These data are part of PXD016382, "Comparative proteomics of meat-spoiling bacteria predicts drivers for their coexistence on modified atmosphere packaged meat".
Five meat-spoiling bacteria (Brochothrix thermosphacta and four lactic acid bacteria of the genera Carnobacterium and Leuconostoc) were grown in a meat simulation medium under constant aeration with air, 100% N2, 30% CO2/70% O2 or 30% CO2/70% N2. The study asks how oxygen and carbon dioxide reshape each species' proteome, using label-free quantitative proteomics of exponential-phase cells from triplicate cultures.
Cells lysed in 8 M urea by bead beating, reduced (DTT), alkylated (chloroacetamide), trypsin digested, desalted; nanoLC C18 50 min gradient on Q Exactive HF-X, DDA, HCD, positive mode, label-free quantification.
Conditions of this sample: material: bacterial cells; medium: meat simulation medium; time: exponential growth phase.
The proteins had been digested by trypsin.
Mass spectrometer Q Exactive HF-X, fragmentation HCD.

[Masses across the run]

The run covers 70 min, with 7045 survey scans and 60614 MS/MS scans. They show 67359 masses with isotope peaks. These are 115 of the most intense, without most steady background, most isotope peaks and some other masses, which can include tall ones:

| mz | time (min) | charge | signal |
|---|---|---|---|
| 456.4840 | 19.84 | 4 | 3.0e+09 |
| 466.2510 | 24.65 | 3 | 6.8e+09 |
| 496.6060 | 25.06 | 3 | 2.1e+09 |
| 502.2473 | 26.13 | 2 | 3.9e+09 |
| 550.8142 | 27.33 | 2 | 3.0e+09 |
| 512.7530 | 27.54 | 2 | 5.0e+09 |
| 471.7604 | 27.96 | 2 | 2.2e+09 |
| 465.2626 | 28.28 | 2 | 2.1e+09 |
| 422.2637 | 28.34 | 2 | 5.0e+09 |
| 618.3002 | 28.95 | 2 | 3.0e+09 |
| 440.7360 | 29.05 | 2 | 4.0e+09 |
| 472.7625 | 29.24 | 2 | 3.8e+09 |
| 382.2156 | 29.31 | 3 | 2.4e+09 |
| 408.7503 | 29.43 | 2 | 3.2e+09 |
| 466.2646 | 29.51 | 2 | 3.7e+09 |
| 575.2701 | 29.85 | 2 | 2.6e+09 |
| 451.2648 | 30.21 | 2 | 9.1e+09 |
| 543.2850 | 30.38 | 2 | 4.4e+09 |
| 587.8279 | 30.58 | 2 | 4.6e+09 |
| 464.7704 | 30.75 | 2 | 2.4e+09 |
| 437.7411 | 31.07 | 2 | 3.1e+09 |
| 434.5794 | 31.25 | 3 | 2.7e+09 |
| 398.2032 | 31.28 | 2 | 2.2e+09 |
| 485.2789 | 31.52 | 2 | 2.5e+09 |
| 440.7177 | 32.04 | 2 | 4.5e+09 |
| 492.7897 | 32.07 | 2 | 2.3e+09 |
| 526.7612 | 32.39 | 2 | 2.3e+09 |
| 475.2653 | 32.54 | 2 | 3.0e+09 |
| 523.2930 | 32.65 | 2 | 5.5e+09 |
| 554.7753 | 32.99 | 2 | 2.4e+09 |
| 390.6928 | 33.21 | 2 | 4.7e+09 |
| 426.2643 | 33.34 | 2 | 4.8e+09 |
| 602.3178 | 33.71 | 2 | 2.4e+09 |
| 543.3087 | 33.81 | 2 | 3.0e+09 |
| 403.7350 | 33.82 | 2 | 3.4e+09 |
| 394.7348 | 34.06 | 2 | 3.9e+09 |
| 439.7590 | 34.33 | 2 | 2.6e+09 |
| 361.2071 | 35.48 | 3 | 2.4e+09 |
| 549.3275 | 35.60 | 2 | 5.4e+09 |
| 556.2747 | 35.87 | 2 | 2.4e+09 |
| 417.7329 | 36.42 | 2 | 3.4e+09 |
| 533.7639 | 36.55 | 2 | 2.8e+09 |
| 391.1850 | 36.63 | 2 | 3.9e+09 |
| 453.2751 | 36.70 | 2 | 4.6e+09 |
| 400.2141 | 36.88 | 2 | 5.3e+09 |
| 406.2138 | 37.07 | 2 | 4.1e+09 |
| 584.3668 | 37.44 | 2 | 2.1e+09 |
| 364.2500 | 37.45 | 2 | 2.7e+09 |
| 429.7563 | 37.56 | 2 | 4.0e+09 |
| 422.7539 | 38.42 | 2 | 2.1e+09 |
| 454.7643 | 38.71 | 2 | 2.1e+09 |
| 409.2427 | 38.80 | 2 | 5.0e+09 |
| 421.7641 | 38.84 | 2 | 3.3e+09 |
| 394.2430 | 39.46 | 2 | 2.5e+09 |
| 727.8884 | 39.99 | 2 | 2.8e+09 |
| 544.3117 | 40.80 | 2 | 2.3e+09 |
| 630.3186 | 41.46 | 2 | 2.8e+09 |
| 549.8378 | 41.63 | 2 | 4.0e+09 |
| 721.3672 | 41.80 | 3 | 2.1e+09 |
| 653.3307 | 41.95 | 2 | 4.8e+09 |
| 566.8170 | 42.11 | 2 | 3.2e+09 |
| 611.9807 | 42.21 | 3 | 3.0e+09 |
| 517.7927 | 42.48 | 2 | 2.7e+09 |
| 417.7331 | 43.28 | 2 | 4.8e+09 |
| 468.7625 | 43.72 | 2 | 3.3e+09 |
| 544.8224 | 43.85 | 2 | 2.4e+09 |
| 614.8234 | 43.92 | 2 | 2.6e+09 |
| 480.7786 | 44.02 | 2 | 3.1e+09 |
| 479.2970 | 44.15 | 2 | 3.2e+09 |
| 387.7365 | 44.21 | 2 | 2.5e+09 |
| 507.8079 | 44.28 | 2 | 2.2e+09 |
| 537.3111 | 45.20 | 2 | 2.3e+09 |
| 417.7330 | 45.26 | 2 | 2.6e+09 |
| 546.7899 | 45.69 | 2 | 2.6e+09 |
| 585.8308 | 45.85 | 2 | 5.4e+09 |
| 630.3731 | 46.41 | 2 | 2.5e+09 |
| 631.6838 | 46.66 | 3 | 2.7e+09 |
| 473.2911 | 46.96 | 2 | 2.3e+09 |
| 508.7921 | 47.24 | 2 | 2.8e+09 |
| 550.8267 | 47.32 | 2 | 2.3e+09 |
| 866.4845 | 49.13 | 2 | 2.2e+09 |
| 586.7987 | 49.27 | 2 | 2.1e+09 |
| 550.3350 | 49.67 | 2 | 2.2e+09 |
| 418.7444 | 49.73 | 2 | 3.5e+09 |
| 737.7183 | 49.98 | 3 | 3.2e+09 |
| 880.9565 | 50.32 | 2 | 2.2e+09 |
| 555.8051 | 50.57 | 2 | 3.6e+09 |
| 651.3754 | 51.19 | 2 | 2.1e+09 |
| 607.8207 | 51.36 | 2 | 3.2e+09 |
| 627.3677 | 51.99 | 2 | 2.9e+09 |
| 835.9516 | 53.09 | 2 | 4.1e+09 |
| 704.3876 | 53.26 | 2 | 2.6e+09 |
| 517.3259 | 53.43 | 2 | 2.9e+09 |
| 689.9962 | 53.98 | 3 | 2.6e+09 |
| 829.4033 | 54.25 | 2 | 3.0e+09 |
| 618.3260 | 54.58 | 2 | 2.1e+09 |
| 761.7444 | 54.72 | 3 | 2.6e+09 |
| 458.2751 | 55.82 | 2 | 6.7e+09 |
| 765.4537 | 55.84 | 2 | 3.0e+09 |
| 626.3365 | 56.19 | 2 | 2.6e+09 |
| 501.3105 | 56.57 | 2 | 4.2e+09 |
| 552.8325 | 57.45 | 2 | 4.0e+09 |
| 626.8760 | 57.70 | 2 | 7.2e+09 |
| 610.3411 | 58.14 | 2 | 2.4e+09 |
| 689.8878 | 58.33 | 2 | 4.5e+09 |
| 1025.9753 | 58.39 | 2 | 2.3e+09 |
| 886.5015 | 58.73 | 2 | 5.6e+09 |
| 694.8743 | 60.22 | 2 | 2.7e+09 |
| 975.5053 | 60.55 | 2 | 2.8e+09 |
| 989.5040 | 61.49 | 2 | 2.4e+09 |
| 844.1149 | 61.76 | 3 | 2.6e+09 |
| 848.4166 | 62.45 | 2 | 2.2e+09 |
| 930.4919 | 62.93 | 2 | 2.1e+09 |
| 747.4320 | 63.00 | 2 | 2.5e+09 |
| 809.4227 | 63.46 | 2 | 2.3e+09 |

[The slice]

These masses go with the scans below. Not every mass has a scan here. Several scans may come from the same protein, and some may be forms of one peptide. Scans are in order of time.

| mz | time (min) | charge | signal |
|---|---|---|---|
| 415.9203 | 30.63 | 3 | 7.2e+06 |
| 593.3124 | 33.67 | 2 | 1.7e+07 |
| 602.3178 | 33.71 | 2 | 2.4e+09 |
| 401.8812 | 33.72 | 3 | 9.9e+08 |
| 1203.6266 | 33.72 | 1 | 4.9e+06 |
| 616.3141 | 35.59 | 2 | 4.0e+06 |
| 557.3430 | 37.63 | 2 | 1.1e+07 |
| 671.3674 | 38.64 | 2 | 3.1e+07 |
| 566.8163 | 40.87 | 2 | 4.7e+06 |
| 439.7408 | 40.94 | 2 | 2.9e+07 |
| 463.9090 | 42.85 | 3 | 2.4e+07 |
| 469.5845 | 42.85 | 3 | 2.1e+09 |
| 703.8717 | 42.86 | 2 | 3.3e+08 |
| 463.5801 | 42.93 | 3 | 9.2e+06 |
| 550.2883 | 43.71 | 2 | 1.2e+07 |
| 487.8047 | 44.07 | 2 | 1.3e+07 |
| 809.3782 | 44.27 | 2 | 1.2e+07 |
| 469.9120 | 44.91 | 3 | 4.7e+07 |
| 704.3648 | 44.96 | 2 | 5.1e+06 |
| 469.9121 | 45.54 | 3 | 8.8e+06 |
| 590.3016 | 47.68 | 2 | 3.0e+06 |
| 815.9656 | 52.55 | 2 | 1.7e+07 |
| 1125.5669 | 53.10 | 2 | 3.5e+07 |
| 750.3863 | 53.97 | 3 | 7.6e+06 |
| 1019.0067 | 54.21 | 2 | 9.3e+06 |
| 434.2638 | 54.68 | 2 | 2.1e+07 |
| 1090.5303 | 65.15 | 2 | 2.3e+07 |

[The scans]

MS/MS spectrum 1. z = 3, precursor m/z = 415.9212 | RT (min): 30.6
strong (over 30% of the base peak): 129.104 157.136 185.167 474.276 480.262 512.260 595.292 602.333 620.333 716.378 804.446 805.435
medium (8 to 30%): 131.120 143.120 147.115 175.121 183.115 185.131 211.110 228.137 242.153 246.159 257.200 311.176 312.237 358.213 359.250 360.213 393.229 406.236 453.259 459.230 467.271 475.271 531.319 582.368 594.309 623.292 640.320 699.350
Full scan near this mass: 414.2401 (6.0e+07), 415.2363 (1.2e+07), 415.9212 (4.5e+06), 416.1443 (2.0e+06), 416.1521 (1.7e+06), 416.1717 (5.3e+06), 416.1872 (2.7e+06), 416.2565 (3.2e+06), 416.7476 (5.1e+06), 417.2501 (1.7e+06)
ID: ALKKPLN[+0.9840]SFAR 0.95
Protein: Uncharacterized protein (C122C_1563, A0A9Q3SWZ5)
Matched peaks:
ion	m/z
a2	157.136
y1	175.121
b2	185.131
y2	246.159
y3	393.229
y8^2	467.271
y4	480.262
y9^2	531.319
y5	595.292
y7	805.435

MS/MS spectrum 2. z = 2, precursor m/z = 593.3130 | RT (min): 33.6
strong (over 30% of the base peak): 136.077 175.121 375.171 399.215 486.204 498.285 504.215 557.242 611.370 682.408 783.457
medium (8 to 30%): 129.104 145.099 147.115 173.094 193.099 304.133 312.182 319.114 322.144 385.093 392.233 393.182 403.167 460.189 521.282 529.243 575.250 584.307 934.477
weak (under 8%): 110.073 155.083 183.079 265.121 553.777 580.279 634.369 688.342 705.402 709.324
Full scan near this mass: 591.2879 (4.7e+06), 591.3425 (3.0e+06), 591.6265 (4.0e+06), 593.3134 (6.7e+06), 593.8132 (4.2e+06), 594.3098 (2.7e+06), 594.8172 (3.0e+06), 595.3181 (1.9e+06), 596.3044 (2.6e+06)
ID: no confident match

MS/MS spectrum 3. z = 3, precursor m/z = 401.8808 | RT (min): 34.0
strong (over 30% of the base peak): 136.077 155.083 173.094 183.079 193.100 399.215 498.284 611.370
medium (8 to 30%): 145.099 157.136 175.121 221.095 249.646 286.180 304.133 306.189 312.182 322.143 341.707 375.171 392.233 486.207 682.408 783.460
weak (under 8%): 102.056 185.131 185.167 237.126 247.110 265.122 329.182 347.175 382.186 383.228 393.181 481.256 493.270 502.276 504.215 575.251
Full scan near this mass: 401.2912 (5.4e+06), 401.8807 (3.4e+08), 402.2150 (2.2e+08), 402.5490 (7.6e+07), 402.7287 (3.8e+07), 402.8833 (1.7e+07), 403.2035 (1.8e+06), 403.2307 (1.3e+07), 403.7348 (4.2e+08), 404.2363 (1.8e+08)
ID: EAGYTAIVSHR 0.99
Protein: Enolase (eno, A0AB35G0D6)
Matched peaks:
ion	m/z
a1	102.056
imm. Y	136.077
internal AI-CO	157.136
a2	173.094
y1	175.121
b2-H2O	183.079
internal AI	185.131
internal GY-CO	193.100
internal GY	221.095
internal YT-CO	237.126
internal YT-H2O	247.110
y4^2	249.646
internal YT	265.122
internal TAI	286.180
internal GYT-H2O	304.133
y5^2	306.189
y2	312.182
internal GYT	322.143
y6^2	341.707
y3-NH3	382.186
y7-H2O^2	383.228
y7^2	392.233
internal AGYT	393.181
y3	399.215
y4-NH3	481.256
y9-H2O^2	493.270
y4	498.284
y9^2	502.276
b5-H2O	504.215
b6-H2O	575.251
y5	611.370
y6	682.408
y7	783.460

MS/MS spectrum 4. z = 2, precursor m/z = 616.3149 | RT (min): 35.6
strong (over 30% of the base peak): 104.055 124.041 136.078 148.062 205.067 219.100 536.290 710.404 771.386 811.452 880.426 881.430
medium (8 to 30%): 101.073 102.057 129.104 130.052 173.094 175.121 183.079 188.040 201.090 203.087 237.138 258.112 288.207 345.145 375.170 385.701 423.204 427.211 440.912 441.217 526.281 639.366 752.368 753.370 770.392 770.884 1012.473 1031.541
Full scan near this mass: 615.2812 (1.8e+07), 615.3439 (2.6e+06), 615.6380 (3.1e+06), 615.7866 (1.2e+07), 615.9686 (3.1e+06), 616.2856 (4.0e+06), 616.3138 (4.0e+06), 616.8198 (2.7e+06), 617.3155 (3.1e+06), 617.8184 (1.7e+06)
Relative to scan 3, this peptide measures about 27.99 Da heavier. Shared peaks include scan 3's y1. Shifted by that mass: that scan's y3 to 427.211, y4 to 526.281, y5 to 639.366, y6 to 710.404, y7 to 811.452.
ID: EAGYTAIVS[+27.9949]HR 0.90
Protein: Enolase (eno, A0AB35G0D6)
Matched peaks:
ion	m/z
a1	102.057
imm. Y	136.078
a2	173.094
y1	175.121
b2-H2O	183.079
b2	201.090
b3	258.112
y3	427.211
y4	526.281
y5	639.366
y6	710.404
y7	811.452
y9	1031.541

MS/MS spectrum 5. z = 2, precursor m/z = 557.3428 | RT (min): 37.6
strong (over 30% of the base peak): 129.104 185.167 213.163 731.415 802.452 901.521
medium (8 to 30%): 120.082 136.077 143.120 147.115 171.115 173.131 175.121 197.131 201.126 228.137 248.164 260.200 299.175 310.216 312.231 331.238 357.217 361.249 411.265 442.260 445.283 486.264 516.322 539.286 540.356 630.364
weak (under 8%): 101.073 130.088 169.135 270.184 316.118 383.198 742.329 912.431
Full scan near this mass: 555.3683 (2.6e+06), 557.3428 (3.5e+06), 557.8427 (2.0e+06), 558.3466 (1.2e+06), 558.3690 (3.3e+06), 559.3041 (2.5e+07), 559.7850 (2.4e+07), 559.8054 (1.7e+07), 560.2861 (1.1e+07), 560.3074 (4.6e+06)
ID: LVVATNAGQIK 0.99
Protein: Enolase (eno, A0AB35G0D6)
Matched peaks:
ion	m/z
imm. Q	101.073
y1-H2O	129.104
y1-NH3	130.088
internal VA-CO	143.120
y1	147.115
internal VA	171.115
a2	185.167
b2	213.163
y2	260.200
internal VVA	270.184
internal GQI	299.175
b3	312.231
y9-H2O^2	442.260
y4	445.283
y5	516.322
y6	630.364
y7	731.415
y8	802.452
y9	901.521

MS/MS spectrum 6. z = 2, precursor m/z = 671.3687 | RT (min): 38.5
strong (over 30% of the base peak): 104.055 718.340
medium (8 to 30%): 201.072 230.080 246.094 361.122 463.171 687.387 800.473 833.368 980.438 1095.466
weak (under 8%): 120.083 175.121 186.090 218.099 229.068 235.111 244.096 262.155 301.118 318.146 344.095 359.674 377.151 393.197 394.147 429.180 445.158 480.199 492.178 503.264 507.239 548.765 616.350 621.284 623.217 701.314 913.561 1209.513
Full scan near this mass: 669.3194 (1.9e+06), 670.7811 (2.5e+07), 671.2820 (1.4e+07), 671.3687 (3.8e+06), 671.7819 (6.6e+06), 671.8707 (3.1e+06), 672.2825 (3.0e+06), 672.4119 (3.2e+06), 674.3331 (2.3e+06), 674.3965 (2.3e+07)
ID: ANDQIIAINNQK 0.90
Protein: Zinc metalloprotease (C122C_1806, A0ABM9UYS2)
Matched peaks:
ion	m/z
b2	186.090
b3	301.118
b4	429.180
y4	503.264
y5	616.350
y6	687.387
y7	800.473
y8	913.561
Probable second peptide in the scan: MNDFDPNNMSR (2+, m/z 670.78): y1 175.121, b2 246.094, y2 262.155, b3 361.122, y3 393.197, y4 507.239, y5 621.284, b5 623.217, y6 718.340, y7 833.368, y8 980.438, y9 1095.466, y10 1209.513

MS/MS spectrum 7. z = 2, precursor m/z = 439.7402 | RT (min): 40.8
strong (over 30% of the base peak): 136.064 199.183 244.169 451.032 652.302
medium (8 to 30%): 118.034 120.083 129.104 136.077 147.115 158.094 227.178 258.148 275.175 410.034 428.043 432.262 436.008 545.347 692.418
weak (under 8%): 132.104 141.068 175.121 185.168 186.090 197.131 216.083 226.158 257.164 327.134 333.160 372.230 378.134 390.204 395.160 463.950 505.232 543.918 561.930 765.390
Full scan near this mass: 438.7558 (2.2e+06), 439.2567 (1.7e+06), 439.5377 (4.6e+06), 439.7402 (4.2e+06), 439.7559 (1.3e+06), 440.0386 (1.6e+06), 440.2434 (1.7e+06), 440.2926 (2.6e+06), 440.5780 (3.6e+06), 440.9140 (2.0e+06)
ID: LIFDDQK 0.99
Protein: Zinc metalloprotease (C122C_1806, A0ABM9UYS2)
Matched peaks:
ion	m/z
imm. F	120.083
y1-H2O	129.104
y1	147.115
a2	199.183
b2	227.178
y2-H2O	257.164
y2-NH3	258.148
y2	275.175
internal FDD	378.134
y3	390.204
y4	505.232
y5	652.302
y6	765.390
Probable second peptide in the scan: NAFISAVR (2+, m/z 439.25): y1 175.121, b2 186.090, b3 333.160, y4 432.262, y5 545.347, y6 692.418

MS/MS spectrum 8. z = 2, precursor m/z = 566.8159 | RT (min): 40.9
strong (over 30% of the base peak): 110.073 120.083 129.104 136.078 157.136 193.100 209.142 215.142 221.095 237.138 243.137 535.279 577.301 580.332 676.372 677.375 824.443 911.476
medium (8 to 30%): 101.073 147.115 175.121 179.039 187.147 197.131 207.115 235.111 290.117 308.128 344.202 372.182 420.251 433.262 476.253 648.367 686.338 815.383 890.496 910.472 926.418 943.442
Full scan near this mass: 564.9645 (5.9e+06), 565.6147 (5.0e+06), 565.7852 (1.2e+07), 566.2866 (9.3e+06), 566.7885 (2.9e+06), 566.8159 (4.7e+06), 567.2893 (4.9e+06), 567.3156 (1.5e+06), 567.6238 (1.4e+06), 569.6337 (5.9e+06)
ID: IEELLDTTAK 0.99
Protein: Enolase (eno, A0AB35G0D6)
Matched peaks:
ion	m/z
y1-H2O	129.104
y1	147.115
a2	215.142
b2	243.137
b3	372.182
y4	420.251
y5	535.279
y6	648.367
y8	890.496

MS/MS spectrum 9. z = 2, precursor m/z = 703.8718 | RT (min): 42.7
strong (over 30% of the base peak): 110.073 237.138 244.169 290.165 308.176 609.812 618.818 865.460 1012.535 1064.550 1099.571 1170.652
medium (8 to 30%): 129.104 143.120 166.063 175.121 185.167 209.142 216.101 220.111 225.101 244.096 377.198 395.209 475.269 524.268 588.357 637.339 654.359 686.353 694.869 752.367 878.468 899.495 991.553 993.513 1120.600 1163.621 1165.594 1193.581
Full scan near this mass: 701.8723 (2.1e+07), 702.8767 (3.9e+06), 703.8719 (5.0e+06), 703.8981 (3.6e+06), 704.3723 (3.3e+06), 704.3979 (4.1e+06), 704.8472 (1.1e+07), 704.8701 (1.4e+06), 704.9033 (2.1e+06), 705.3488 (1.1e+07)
ID: GIHSFYNLSAAAR 0.99
Protein: Enolase (eno, A0AB35G0D6)
Matched peaks:
ion	m/z
imm. H	110.073
a2	143.120
y1	175.121
internal HS	225.101
b3-H2O	290.165
b3	308.176
b4-H2O	377.198
b4	395.209
y5	475.269
b5-H2O	524.268
y6	588.357
y11-H2O^2	609.812
y11^2	618.818
precursor-H2O^2	694.869
y8	865.460
y9	1012.535
y10	1099.571
Probable second peptide in the scan: VHASLAQELDVPK (2+, m/z 703.90): b2 237.138, y2 244.169, y8 899.495, b10 1064.550, b11 1163.621, y11 1170.652

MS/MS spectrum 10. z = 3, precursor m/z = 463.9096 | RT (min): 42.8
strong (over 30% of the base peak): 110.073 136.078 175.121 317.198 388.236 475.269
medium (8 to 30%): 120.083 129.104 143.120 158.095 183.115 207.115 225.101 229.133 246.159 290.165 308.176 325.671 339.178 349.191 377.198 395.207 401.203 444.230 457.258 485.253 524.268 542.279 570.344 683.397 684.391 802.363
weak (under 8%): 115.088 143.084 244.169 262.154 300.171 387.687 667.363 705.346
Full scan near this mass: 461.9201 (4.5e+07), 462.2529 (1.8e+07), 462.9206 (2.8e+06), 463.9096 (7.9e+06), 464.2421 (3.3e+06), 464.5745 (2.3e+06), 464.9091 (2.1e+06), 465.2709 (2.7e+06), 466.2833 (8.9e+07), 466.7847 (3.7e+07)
Compared with scan 9, the neutral mass is about 17.02 Da lighter. Shared peaks include scan 9's b3, b4, y1 and y5.
ID: GIHSFYN[-17.0265]LSAAAR 0.75
Protein: Enolase (eno, A0AB35G0D6), if the peptide is right
Matched peaks:
ion	m/z
imm. H	110.073
internal AA-CO	115.088
imm. F	120.083
imm. Y	136.078
internal AA	143.084
a2	143.120
y1-NH3	158.095
y1	175.121
internal HS	225.101
y2-NH3	229.133
y2	246.159
b3-H2O	290.165
y3-NH3	300.171
b3	308.176
y3	317.198
b4-H2O	377.198
y4	388.236
b4	395.207
y5-H2O	457.258
y5	475.269
b5-H2O	524.268
b5	542.279
y6-H2O	570.344
y7-H2O	667.363
b6	705.346
b7	802.363

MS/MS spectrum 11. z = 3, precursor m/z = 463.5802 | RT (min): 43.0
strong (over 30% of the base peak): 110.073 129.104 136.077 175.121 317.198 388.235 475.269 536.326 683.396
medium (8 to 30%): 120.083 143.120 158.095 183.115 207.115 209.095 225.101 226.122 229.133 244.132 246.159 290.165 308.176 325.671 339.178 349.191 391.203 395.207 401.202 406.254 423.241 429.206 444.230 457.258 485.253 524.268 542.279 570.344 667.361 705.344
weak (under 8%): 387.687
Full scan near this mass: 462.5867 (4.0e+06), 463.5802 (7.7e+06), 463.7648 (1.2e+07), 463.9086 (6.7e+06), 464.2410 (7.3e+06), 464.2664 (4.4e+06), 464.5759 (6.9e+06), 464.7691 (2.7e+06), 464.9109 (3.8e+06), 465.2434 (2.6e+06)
Compared with scan 9, this peptide measures about 18.01 Da lighter. Recurring here: that scan's b3, b4 and y1. Moved by the same mass: scan 9's y5 to 457.258, y6 to 570.344.
ID: GIHSFYNLS[-18.0106]AAAR 0.80
Protein: Enolase (eno, A0AB35G0D6), if the peptide is right
Matched peaks:
ion	m/z
imm. H	110.073
imm. F	120.083
imm. Y	136.077
a2	143.120
y1-NH3	158.095
y1	175.121
internal LS[-18.0106]	183.115
internal HS	225.101
y5^2	229.133
y2	246.159
b3-H2O	290.165
b3	308.176
y3	317.198
y4	388.235
internal YNL	391.203
b4	395.207
y5	457.258
b5-H2O	524.268
b5	542.279
y6	570.344
y7-NH3	667.361
b6	705.344

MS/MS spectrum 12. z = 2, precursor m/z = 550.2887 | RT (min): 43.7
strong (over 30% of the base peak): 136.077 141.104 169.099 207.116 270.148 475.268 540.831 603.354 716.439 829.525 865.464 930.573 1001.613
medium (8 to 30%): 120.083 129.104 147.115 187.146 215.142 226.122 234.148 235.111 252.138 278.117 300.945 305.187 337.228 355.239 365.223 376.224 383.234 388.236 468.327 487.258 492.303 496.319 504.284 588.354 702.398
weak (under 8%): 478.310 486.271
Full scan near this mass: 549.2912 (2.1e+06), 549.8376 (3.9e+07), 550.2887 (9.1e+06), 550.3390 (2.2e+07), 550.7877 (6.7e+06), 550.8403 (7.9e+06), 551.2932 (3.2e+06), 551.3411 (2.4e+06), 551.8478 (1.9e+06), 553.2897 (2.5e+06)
Compared with scan 9, this peptide measures about 307.17 Da lighter. Recurring here: that scan's y5, y6 and y8.
ID: SFYNLSAAAR 0.95
Protein: Enolase (eno, A0AB35G0D6)
Matched peaks:
ion	m/z
imm. F	120.083
imm. Y	136.077
a2	207.116
b2	235.111
y4	388.236
y5	475.268
y6	588.354
y7	702.398
y8	865.464

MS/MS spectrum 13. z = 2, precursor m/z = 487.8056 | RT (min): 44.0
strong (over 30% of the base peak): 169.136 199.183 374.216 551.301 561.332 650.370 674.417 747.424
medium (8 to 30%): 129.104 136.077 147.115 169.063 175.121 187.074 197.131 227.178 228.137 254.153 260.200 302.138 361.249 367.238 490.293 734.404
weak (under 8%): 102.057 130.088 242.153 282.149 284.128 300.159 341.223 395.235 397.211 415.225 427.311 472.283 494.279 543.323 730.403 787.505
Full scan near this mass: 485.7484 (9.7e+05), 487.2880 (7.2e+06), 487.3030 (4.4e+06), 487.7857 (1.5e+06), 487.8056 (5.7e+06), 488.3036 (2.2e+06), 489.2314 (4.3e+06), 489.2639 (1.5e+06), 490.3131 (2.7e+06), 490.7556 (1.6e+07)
ID: ILPVGGYVR as its M+1 isotope 0.99
Protein: Zinc metalloprotease (C122C_1806, A0ABM9UYS2)
Matched peaks:
ion	m/z
imm. Y	136.077
internal PV-CO	169.136
y1	175.121
internal PV	197.131
a2	199.183
b2	227.178
internal PVG	254.153
internal LPVG	367.238
y7^2	374.216
y4	494.279
y5	551.301
y6	650.370
y7-NH3	730.403
y7	747.424

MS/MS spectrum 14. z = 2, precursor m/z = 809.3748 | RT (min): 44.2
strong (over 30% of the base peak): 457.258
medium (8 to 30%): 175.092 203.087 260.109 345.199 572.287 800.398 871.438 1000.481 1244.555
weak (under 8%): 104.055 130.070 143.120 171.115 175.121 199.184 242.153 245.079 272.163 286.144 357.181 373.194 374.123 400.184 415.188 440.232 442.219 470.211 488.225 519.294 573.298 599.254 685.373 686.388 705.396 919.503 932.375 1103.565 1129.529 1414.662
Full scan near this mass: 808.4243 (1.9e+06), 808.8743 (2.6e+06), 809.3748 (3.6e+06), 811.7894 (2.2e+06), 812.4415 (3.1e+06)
ID: MAGLDEEADLDPGQR as its M+1 isotope 0.99
Protein: Zinc metalloprotease (C122C_1806, A0ABM9UYS2)
Matched peaks:
ion	m/z
imm. M	104.055
internal GL-CO	143.120
internal GL	171.115
a2	175.092
y1	175.121
b2	203.087
internal AGL	242.153
internal DE	245.079
b3	260.109
internal GLD	286.144
a4	345.199
internal AGLD	357.181
b4	373.194
internal DEE	374.123
internal GLDE	415.188
y4-NH3	440.232
y4	457.258
b5-H2O	470.211
b5	488.225
y5	572.287
b6-H2O	599.254
y6	685.373
y7	800.398
y8	871.438
b9	932.375
y9	1000.481
y10	1129.529
y11	1244.555
y13	1414.662

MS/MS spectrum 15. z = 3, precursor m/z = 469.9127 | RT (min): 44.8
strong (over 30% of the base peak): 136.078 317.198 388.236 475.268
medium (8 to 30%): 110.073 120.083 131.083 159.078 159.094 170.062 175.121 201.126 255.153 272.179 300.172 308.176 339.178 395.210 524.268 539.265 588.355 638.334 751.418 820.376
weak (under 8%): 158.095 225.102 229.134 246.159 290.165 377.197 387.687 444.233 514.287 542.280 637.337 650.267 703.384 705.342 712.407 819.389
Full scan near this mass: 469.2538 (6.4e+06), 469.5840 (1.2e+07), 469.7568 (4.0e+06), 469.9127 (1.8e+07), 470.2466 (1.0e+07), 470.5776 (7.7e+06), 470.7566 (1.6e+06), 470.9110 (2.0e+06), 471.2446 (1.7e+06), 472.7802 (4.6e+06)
Compared with scan 9, this peptide measures about 0.99 Da heavier. Shared peaks include that scan's b3, b4, y1, y5 and y6.
ID: GIHSFYN[+0.9840]LSAAAR 0.99
Protein: Enolase (eno, A0AB35G0D6)
Matched peaks:
ion	m/z
imm. H	110.073
imm. F	120.083
internal SA-CO	131.083
imm. Y	136.078
y1-NH3	158.095
internal SA	159.078
y1	175.121
internal LS	201.126
internal HS	225.102
y2-NH3	229.134
y2	246.159
b3-H2O	290.165
y3-NH3	300.172
b3	308.176
y3	317.198
b4-H2O	377.197
y4	388.236
b4	395.210
y5	475.268
a5	514.287
b5-H2O	524.268
b5	542.280
y6	588.355
y7	703.384
b6	705.342
b7	820.376

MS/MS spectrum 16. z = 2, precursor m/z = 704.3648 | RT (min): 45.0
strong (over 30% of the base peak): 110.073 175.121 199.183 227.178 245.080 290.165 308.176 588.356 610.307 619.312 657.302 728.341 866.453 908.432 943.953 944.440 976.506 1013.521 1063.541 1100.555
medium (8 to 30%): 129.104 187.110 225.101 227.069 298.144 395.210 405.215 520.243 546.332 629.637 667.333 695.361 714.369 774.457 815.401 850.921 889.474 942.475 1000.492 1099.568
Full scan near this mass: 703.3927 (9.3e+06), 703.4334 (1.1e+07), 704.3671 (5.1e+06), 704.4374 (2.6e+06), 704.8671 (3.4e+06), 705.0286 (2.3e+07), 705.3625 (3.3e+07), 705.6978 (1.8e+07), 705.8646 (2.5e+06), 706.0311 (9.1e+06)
The same neutral mass as scan 15, in a different charge state and at about the same time. Shared peaks include scan 15's b3, b4, y1 and y6.
ID: GIHSFYN[+0.9840]LSAAAR 0.98
Protein: Enolase (eno, A0AB35G0D6)
Matched peaks:
ion	m/z
imm. H	110.073
y1	175.121
b3-H2O	290.165
b3	308.176
b4	395.210
y6	588.356
y11-H2O^2	610.307
y11^2	619.312
precursor-H2O^2	695.361
y8	866.453
y9	1013.521
y10	1100.555

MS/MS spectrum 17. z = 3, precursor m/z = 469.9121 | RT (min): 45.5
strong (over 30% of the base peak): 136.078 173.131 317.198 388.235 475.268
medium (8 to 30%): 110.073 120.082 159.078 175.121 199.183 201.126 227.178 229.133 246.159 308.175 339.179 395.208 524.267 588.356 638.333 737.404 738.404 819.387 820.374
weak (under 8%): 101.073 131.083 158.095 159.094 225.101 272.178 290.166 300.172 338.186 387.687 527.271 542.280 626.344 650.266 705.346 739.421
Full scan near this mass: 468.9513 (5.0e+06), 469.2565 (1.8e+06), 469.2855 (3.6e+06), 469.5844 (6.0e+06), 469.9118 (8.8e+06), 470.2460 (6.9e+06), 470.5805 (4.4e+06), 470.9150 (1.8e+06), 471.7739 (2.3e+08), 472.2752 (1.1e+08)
Same neutral mass as scan 16, at another charge. The peaks in common include that scan's b3, b4, y1 and y6.
ID: GIHSFYN[+0.9840]LSAAAR 0.98
Protein: Enolase (eno, A0AB35G0D6)
Matched peaks:
ion	m/z
imm. H	110.073
imm. F	120.082
internal SA-CO	131.083
imm. Y	136.078
y1-NH3	158.095
internal SA	159.078
internal LS-CO	173.131
y1	175.121
internal LS	201.126
internal HS	225.101
y2-NH3	229.133
y2	246.159
b3-H2O	290.166
y3-NH3	300.172
b3	308.175
y3	317.198
internal IHS	338.186
y4	388.235
b4	395.208
y5	475.268
b5-H2O	524.267
b5	542.280
y6	588.356
b6	705.346
b7	820.374

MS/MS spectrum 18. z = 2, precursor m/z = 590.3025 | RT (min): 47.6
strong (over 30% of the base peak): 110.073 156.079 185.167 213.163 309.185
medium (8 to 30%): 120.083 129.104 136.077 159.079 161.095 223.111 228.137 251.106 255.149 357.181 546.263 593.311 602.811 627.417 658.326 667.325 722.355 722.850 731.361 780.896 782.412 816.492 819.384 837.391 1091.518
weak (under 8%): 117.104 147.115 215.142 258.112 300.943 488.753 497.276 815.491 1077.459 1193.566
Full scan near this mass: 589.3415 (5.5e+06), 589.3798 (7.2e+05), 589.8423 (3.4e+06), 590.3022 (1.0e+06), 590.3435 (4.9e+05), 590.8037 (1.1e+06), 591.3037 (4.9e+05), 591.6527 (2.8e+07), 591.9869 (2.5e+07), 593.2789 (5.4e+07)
ID: GIHSFYNLSAA 0.45
Protein: Enolase (eno, A0AB35G0D6), if the peptide is right
Matched peaks:
ion	m/z
imm. H	110.073
imm. F	120.083
imm. Y	136.077
y2	161.095
b7	819.384

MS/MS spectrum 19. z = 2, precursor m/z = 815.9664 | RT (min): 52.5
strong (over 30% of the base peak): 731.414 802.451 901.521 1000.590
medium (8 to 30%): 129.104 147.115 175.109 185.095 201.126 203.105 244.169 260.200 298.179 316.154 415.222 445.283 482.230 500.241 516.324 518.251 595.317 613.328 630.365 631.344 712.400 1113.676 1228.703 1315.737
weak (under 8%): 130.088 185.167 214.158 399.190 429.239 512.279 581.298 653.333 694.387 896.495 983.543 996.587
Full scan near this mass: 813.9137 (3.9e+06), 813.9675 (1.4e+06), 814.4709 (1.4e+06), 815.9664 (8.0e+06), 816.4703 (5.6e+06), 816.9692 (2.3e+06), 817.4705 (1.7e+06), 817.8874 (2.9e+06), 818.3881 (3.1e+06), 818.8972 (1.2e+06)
Against scan 5, the neutral mass is about 517.25 Da heavier. Recurring here: scan 5's y1, y2, y4, y5, y6, y7, y8 and y9.
ID: TTISDLVVATNAGQIK 0.99
Protein: Enolase (eno, A0AB35G0D6)
Matched peaks:
ion	m/z
y1-H2O	129.104
y1-NH3	130.088
y1	147.115
a2	175.109
b2-H2O	185.095
internal IS	201.126
b2	203.105
y2	260.200
b3-H2O	298.179
internal ISD	316.154
internal SDLV	415.222
internal ISDL	429.239
y4	445.283
b5-H2O	500.241
y5	516.324
b5	518.251
b6-H2O	613.328
y6	630.365
b6	631.344
b7-H2O	712.400
y7	731.414
y8	802.451
y9	901.521
b10-H2O	983.543
y10	1000.590
y11	1113.676
y12	1228.703
y13	1315.737

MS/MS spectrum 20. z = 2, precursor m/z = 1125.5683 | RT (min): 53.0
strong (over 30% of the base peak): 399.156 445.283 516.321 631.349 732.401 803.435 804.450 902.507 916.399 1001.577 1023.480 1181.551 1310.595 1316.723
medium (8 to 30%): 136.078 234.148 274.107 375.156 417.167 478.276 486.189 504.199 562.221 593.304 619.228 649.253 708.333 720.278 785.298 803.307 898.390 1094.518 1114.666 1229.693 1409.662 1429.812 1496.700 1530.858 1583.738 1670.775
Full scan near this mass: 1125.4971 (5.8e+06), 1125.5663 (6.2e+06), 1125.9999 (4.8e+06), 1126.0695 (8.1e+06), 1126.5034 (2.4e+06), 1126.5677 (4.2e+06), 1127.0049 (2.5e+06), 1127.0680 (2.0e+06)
ID: SGETEDTTISDLVVATN[+0.9840]AGQIK 0.99
Protein: Enolase (eno, A0AB35G0D6)
Matched peaks:
ion	m/z
b3	274.107
b4	375.156
internal GETE	417.167
y4	445.283
b5-H2O	486.189
b5	504.199
y5	516.321
b6	619.228
y6	631.349
b7	720.278
y7	732.401
y8	803.435
y9	902.507
b9-H2O	916.399
y10	1001.577
y11	1114.666
y12	1229.693
y13	1316.723
y14	1429.812
y15	1530.858

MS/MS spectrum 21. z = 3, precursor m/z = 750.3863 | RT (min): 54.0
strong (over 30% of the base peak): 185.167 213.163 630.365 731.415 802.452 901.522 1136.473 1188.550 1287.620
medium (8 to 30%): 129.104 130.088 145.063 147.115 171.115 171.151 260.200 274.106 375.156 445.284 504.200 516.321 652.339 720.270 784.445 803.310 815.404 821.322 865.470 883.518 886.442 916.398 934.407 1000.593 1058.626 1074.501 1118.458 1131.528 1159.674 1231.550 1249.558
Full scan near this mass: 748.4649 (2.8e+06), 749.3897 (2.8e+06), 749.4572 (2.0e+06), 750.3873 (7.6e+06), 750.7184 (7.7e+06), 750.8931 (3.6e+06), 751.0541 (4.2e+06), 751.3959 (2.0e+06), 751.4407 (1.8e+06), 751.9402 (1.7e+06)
Compared with scan 20, the neutral mass is about 0.98 Da lighter. Recurring here: that scan's b3, b4, b5, b7, y4 and y5. Shifted by that mass: that scan's y6 to 630.365, y7 to 731.415, y8 to 802.452, y9 to 901.522, y10 to 1000.593.
ID: SGETEDTTISDLVVATNAGQIK 0.99
Protein: Enolase (eno, A0AB35G0D6)
Matched peaks:
ion	m/z
y1-H2O	129.104
y1-NH3	130.088
b2	145.063
y1	147.115
internal VA	171.115
internal LV-CO	185.167
internal LV	213.163
y2	260.200
b3	274.106
b4	375.156
y4	445.284
b5	504.200
y5	516.321
y6	630.365
b7	720.270
y7	731.415
y8-H2O	784.445
y8	802.452
b8-H2O	803.310
b8	821.322
y9-H2O	883.518
y9	901.522
b9-H2O	916.398
b9	934.407
y10	1000.593
b11-H2O	1118.458
b11	1136.473
b12-H2O	1231.550
b12	1249.558

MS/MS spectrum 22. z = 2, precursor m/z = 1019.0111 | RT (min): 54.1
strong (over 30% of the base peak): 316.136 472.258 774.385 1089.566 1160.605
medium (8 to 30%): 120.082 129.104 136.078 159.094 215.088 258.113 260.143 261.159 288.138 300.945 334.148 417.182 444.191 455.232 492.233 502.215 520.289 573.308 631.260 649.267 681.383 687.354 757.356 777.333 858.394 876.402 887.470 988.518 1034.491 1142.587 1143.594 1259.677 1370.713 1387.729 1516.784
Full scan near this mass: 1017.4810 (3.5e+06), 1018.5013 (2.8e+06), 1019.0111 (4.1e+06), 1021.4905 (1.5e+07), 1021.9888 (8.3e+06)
ID: MTTWEQVATTISNTPNNK as its M+1 isotope 0.99
Protein: Zinc metalloprotease (C122C_1806, A0ABM9UYS2)
Matched peaks:
ion	m/z
y1-H2O	129.104
imm. W	159.094
b2-H2O	215.088
internal EQ	258.113
internal TW-CO	260.143
y2	261.159
internal TW	288.138
b3-H2O	316.136
b3	334.148
internal TWE	417.182
internal WEQ	444.191
y4-NH3	455.232
y4	472.258
b4-H2O	502.215
y5	573.308
b5-H2O	631.260
b5	649.267
y6	687.354
y7-NH3	757.356
y7	774.385
b6	777.333
b7-H2O	858.394
b7	876.402
y8	887.470
y9	988.518
y10	1089.566
y11-H2O	1142.587
y11-H2O iso1	1143.594
y11	1160.605
y12	1259.677
y13-NH3	1370.713
y13	1387.729
y14	1516.784

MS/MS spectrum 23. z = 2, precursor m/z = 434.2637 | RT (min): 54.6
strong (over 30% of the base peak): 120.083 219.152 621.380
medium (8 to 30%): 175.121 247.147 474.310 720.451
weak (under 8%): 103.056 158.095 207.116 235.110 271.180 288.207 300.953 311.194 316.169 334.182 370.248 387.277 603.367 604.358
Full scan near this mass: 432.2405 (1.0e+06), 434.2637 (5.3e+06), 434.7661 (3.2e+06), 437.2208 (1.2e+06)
ID: FVFSVLR 0.99
Protein: Zinc metalloprotease (C122C_1806, A0ABM9UYS2)
Matched peaks:
ion	m/z
imm. F	120.083
y1-NH3	158.095
y1	175.121
internal FS-CO	207.116
a2	219.152
internal FS	235.110
b2	247.147
y2-NH3	271.180
y2	288.207
y5^2	311.194
internal VFS-H2O	316.169
internal VFS	334.182
y3-NH3	370.248
y3	387.277
y4	474.310
y5-H2O	603.367
y5-NH3	604.358
y5	621.380
y6	720.451

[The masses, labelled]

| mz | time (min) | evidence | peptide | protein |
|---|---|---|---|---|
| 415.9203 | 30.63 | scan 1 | ALKKPLN[+0.9840]SFAR | Uncharacterized protein (A0A9Q3SWZ5) |
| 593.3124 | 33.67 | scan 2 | no label | - |
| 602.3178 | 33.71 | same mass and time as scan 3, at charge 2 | EAGYTAIVSHR | eno |
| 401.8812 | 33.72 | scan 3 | EAGYTAIVSHR | eno |
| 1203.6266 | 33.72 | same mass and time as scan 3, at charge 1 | EAGYTAIVSHR | eno |
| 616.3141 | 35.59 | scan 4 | EAGYTAIVS[+27.9949]HR | eno |
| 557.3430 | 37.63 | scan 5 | LVVATNAGQIK | eno |
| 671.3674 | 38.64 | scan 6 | ANDQIIAINNQK | Zinc metalloprotease (A0ABM9UYS2) |
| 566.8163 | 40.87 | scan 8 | IEELLDTTAK | eno |
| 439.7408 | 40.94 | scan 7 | LIFDDQK | Zinc metalloprotease (A0ABM9UYS2) |
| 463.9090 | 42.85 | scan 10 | GIHSFYN[-17.0265]LSAAAR (uncertain) | eno, if the peptide is right |
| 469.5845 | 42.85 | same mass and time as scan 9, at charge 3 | GIHSFYNLSAAAR | eno |
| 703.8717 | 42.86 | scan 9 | GIHSFYNLSAAAR | eno |
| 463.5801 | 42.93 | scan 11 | GIHSFYNLS[-18.0106]AAAR (uncertain) | eno, if the peptide is right |
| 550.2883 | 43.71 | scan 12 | SFYNLSAAAR | eno |
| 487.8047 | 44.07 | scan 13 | ILPVGGYVR as its M+1 isotope | Zinc metalloprotease (A0ABM9UYS2) |
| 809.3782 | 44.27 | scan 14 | MAGLDEEADLDPGQR as its M+1 isotope | Zinc metalloprotease (A0ABM9UYS2) |
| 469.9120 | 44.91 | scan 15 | GIHSFYN[+0.9840]LSAAAR | eno |
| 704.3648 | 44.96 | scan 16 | GIHSFYN[+0.9840]LSAAAR | eno |
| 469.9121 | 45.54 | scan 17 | GIHSFYN[+0.9840]LSAAAR | eno |
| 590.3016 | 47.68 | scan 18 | GIHSFYNLSAA (only a guess) | eno, if the peptide is right |
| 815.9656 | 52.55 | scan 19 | TTISDLVVATNAGQIK | eno |
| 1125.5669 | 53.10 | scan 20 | SGETEDTTISDLVVATN[+0.9840]AGQIK | eno |
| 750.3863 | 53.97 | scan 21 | SGETEDTTISDLVVATNAGQIK | eno |
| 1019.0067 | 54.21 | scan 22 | MTTWEQVATTISNTPNNK as its M+1 isotope | Zinc metalloprotease (A0ABM9UYS2) |
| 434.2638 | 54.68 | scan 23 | FVFSVLR | Zinc metalloprotease (A0ABM9UYS2) |
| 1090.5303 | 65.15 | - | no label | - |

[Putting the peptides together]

- Scans 3, 4, 5, 8, 9, 12, 15, 16, 17, 19, 20 and 21: 7 peptides of Enolase (eno, A0AB35G0D6). These scans cover residues 360-392, 411-420 and 423-435 of its 441 residues. Scans 10, 11 and 18 may belong here too.
- Scans 6, 7, 13, 14, 22 and 23: 6 peptides of Zinc metalloprotease (C122C_1806, A0ABM9UYS2). These scans cover residues 60-83, 86-92 and 221-257 of its 417 residues.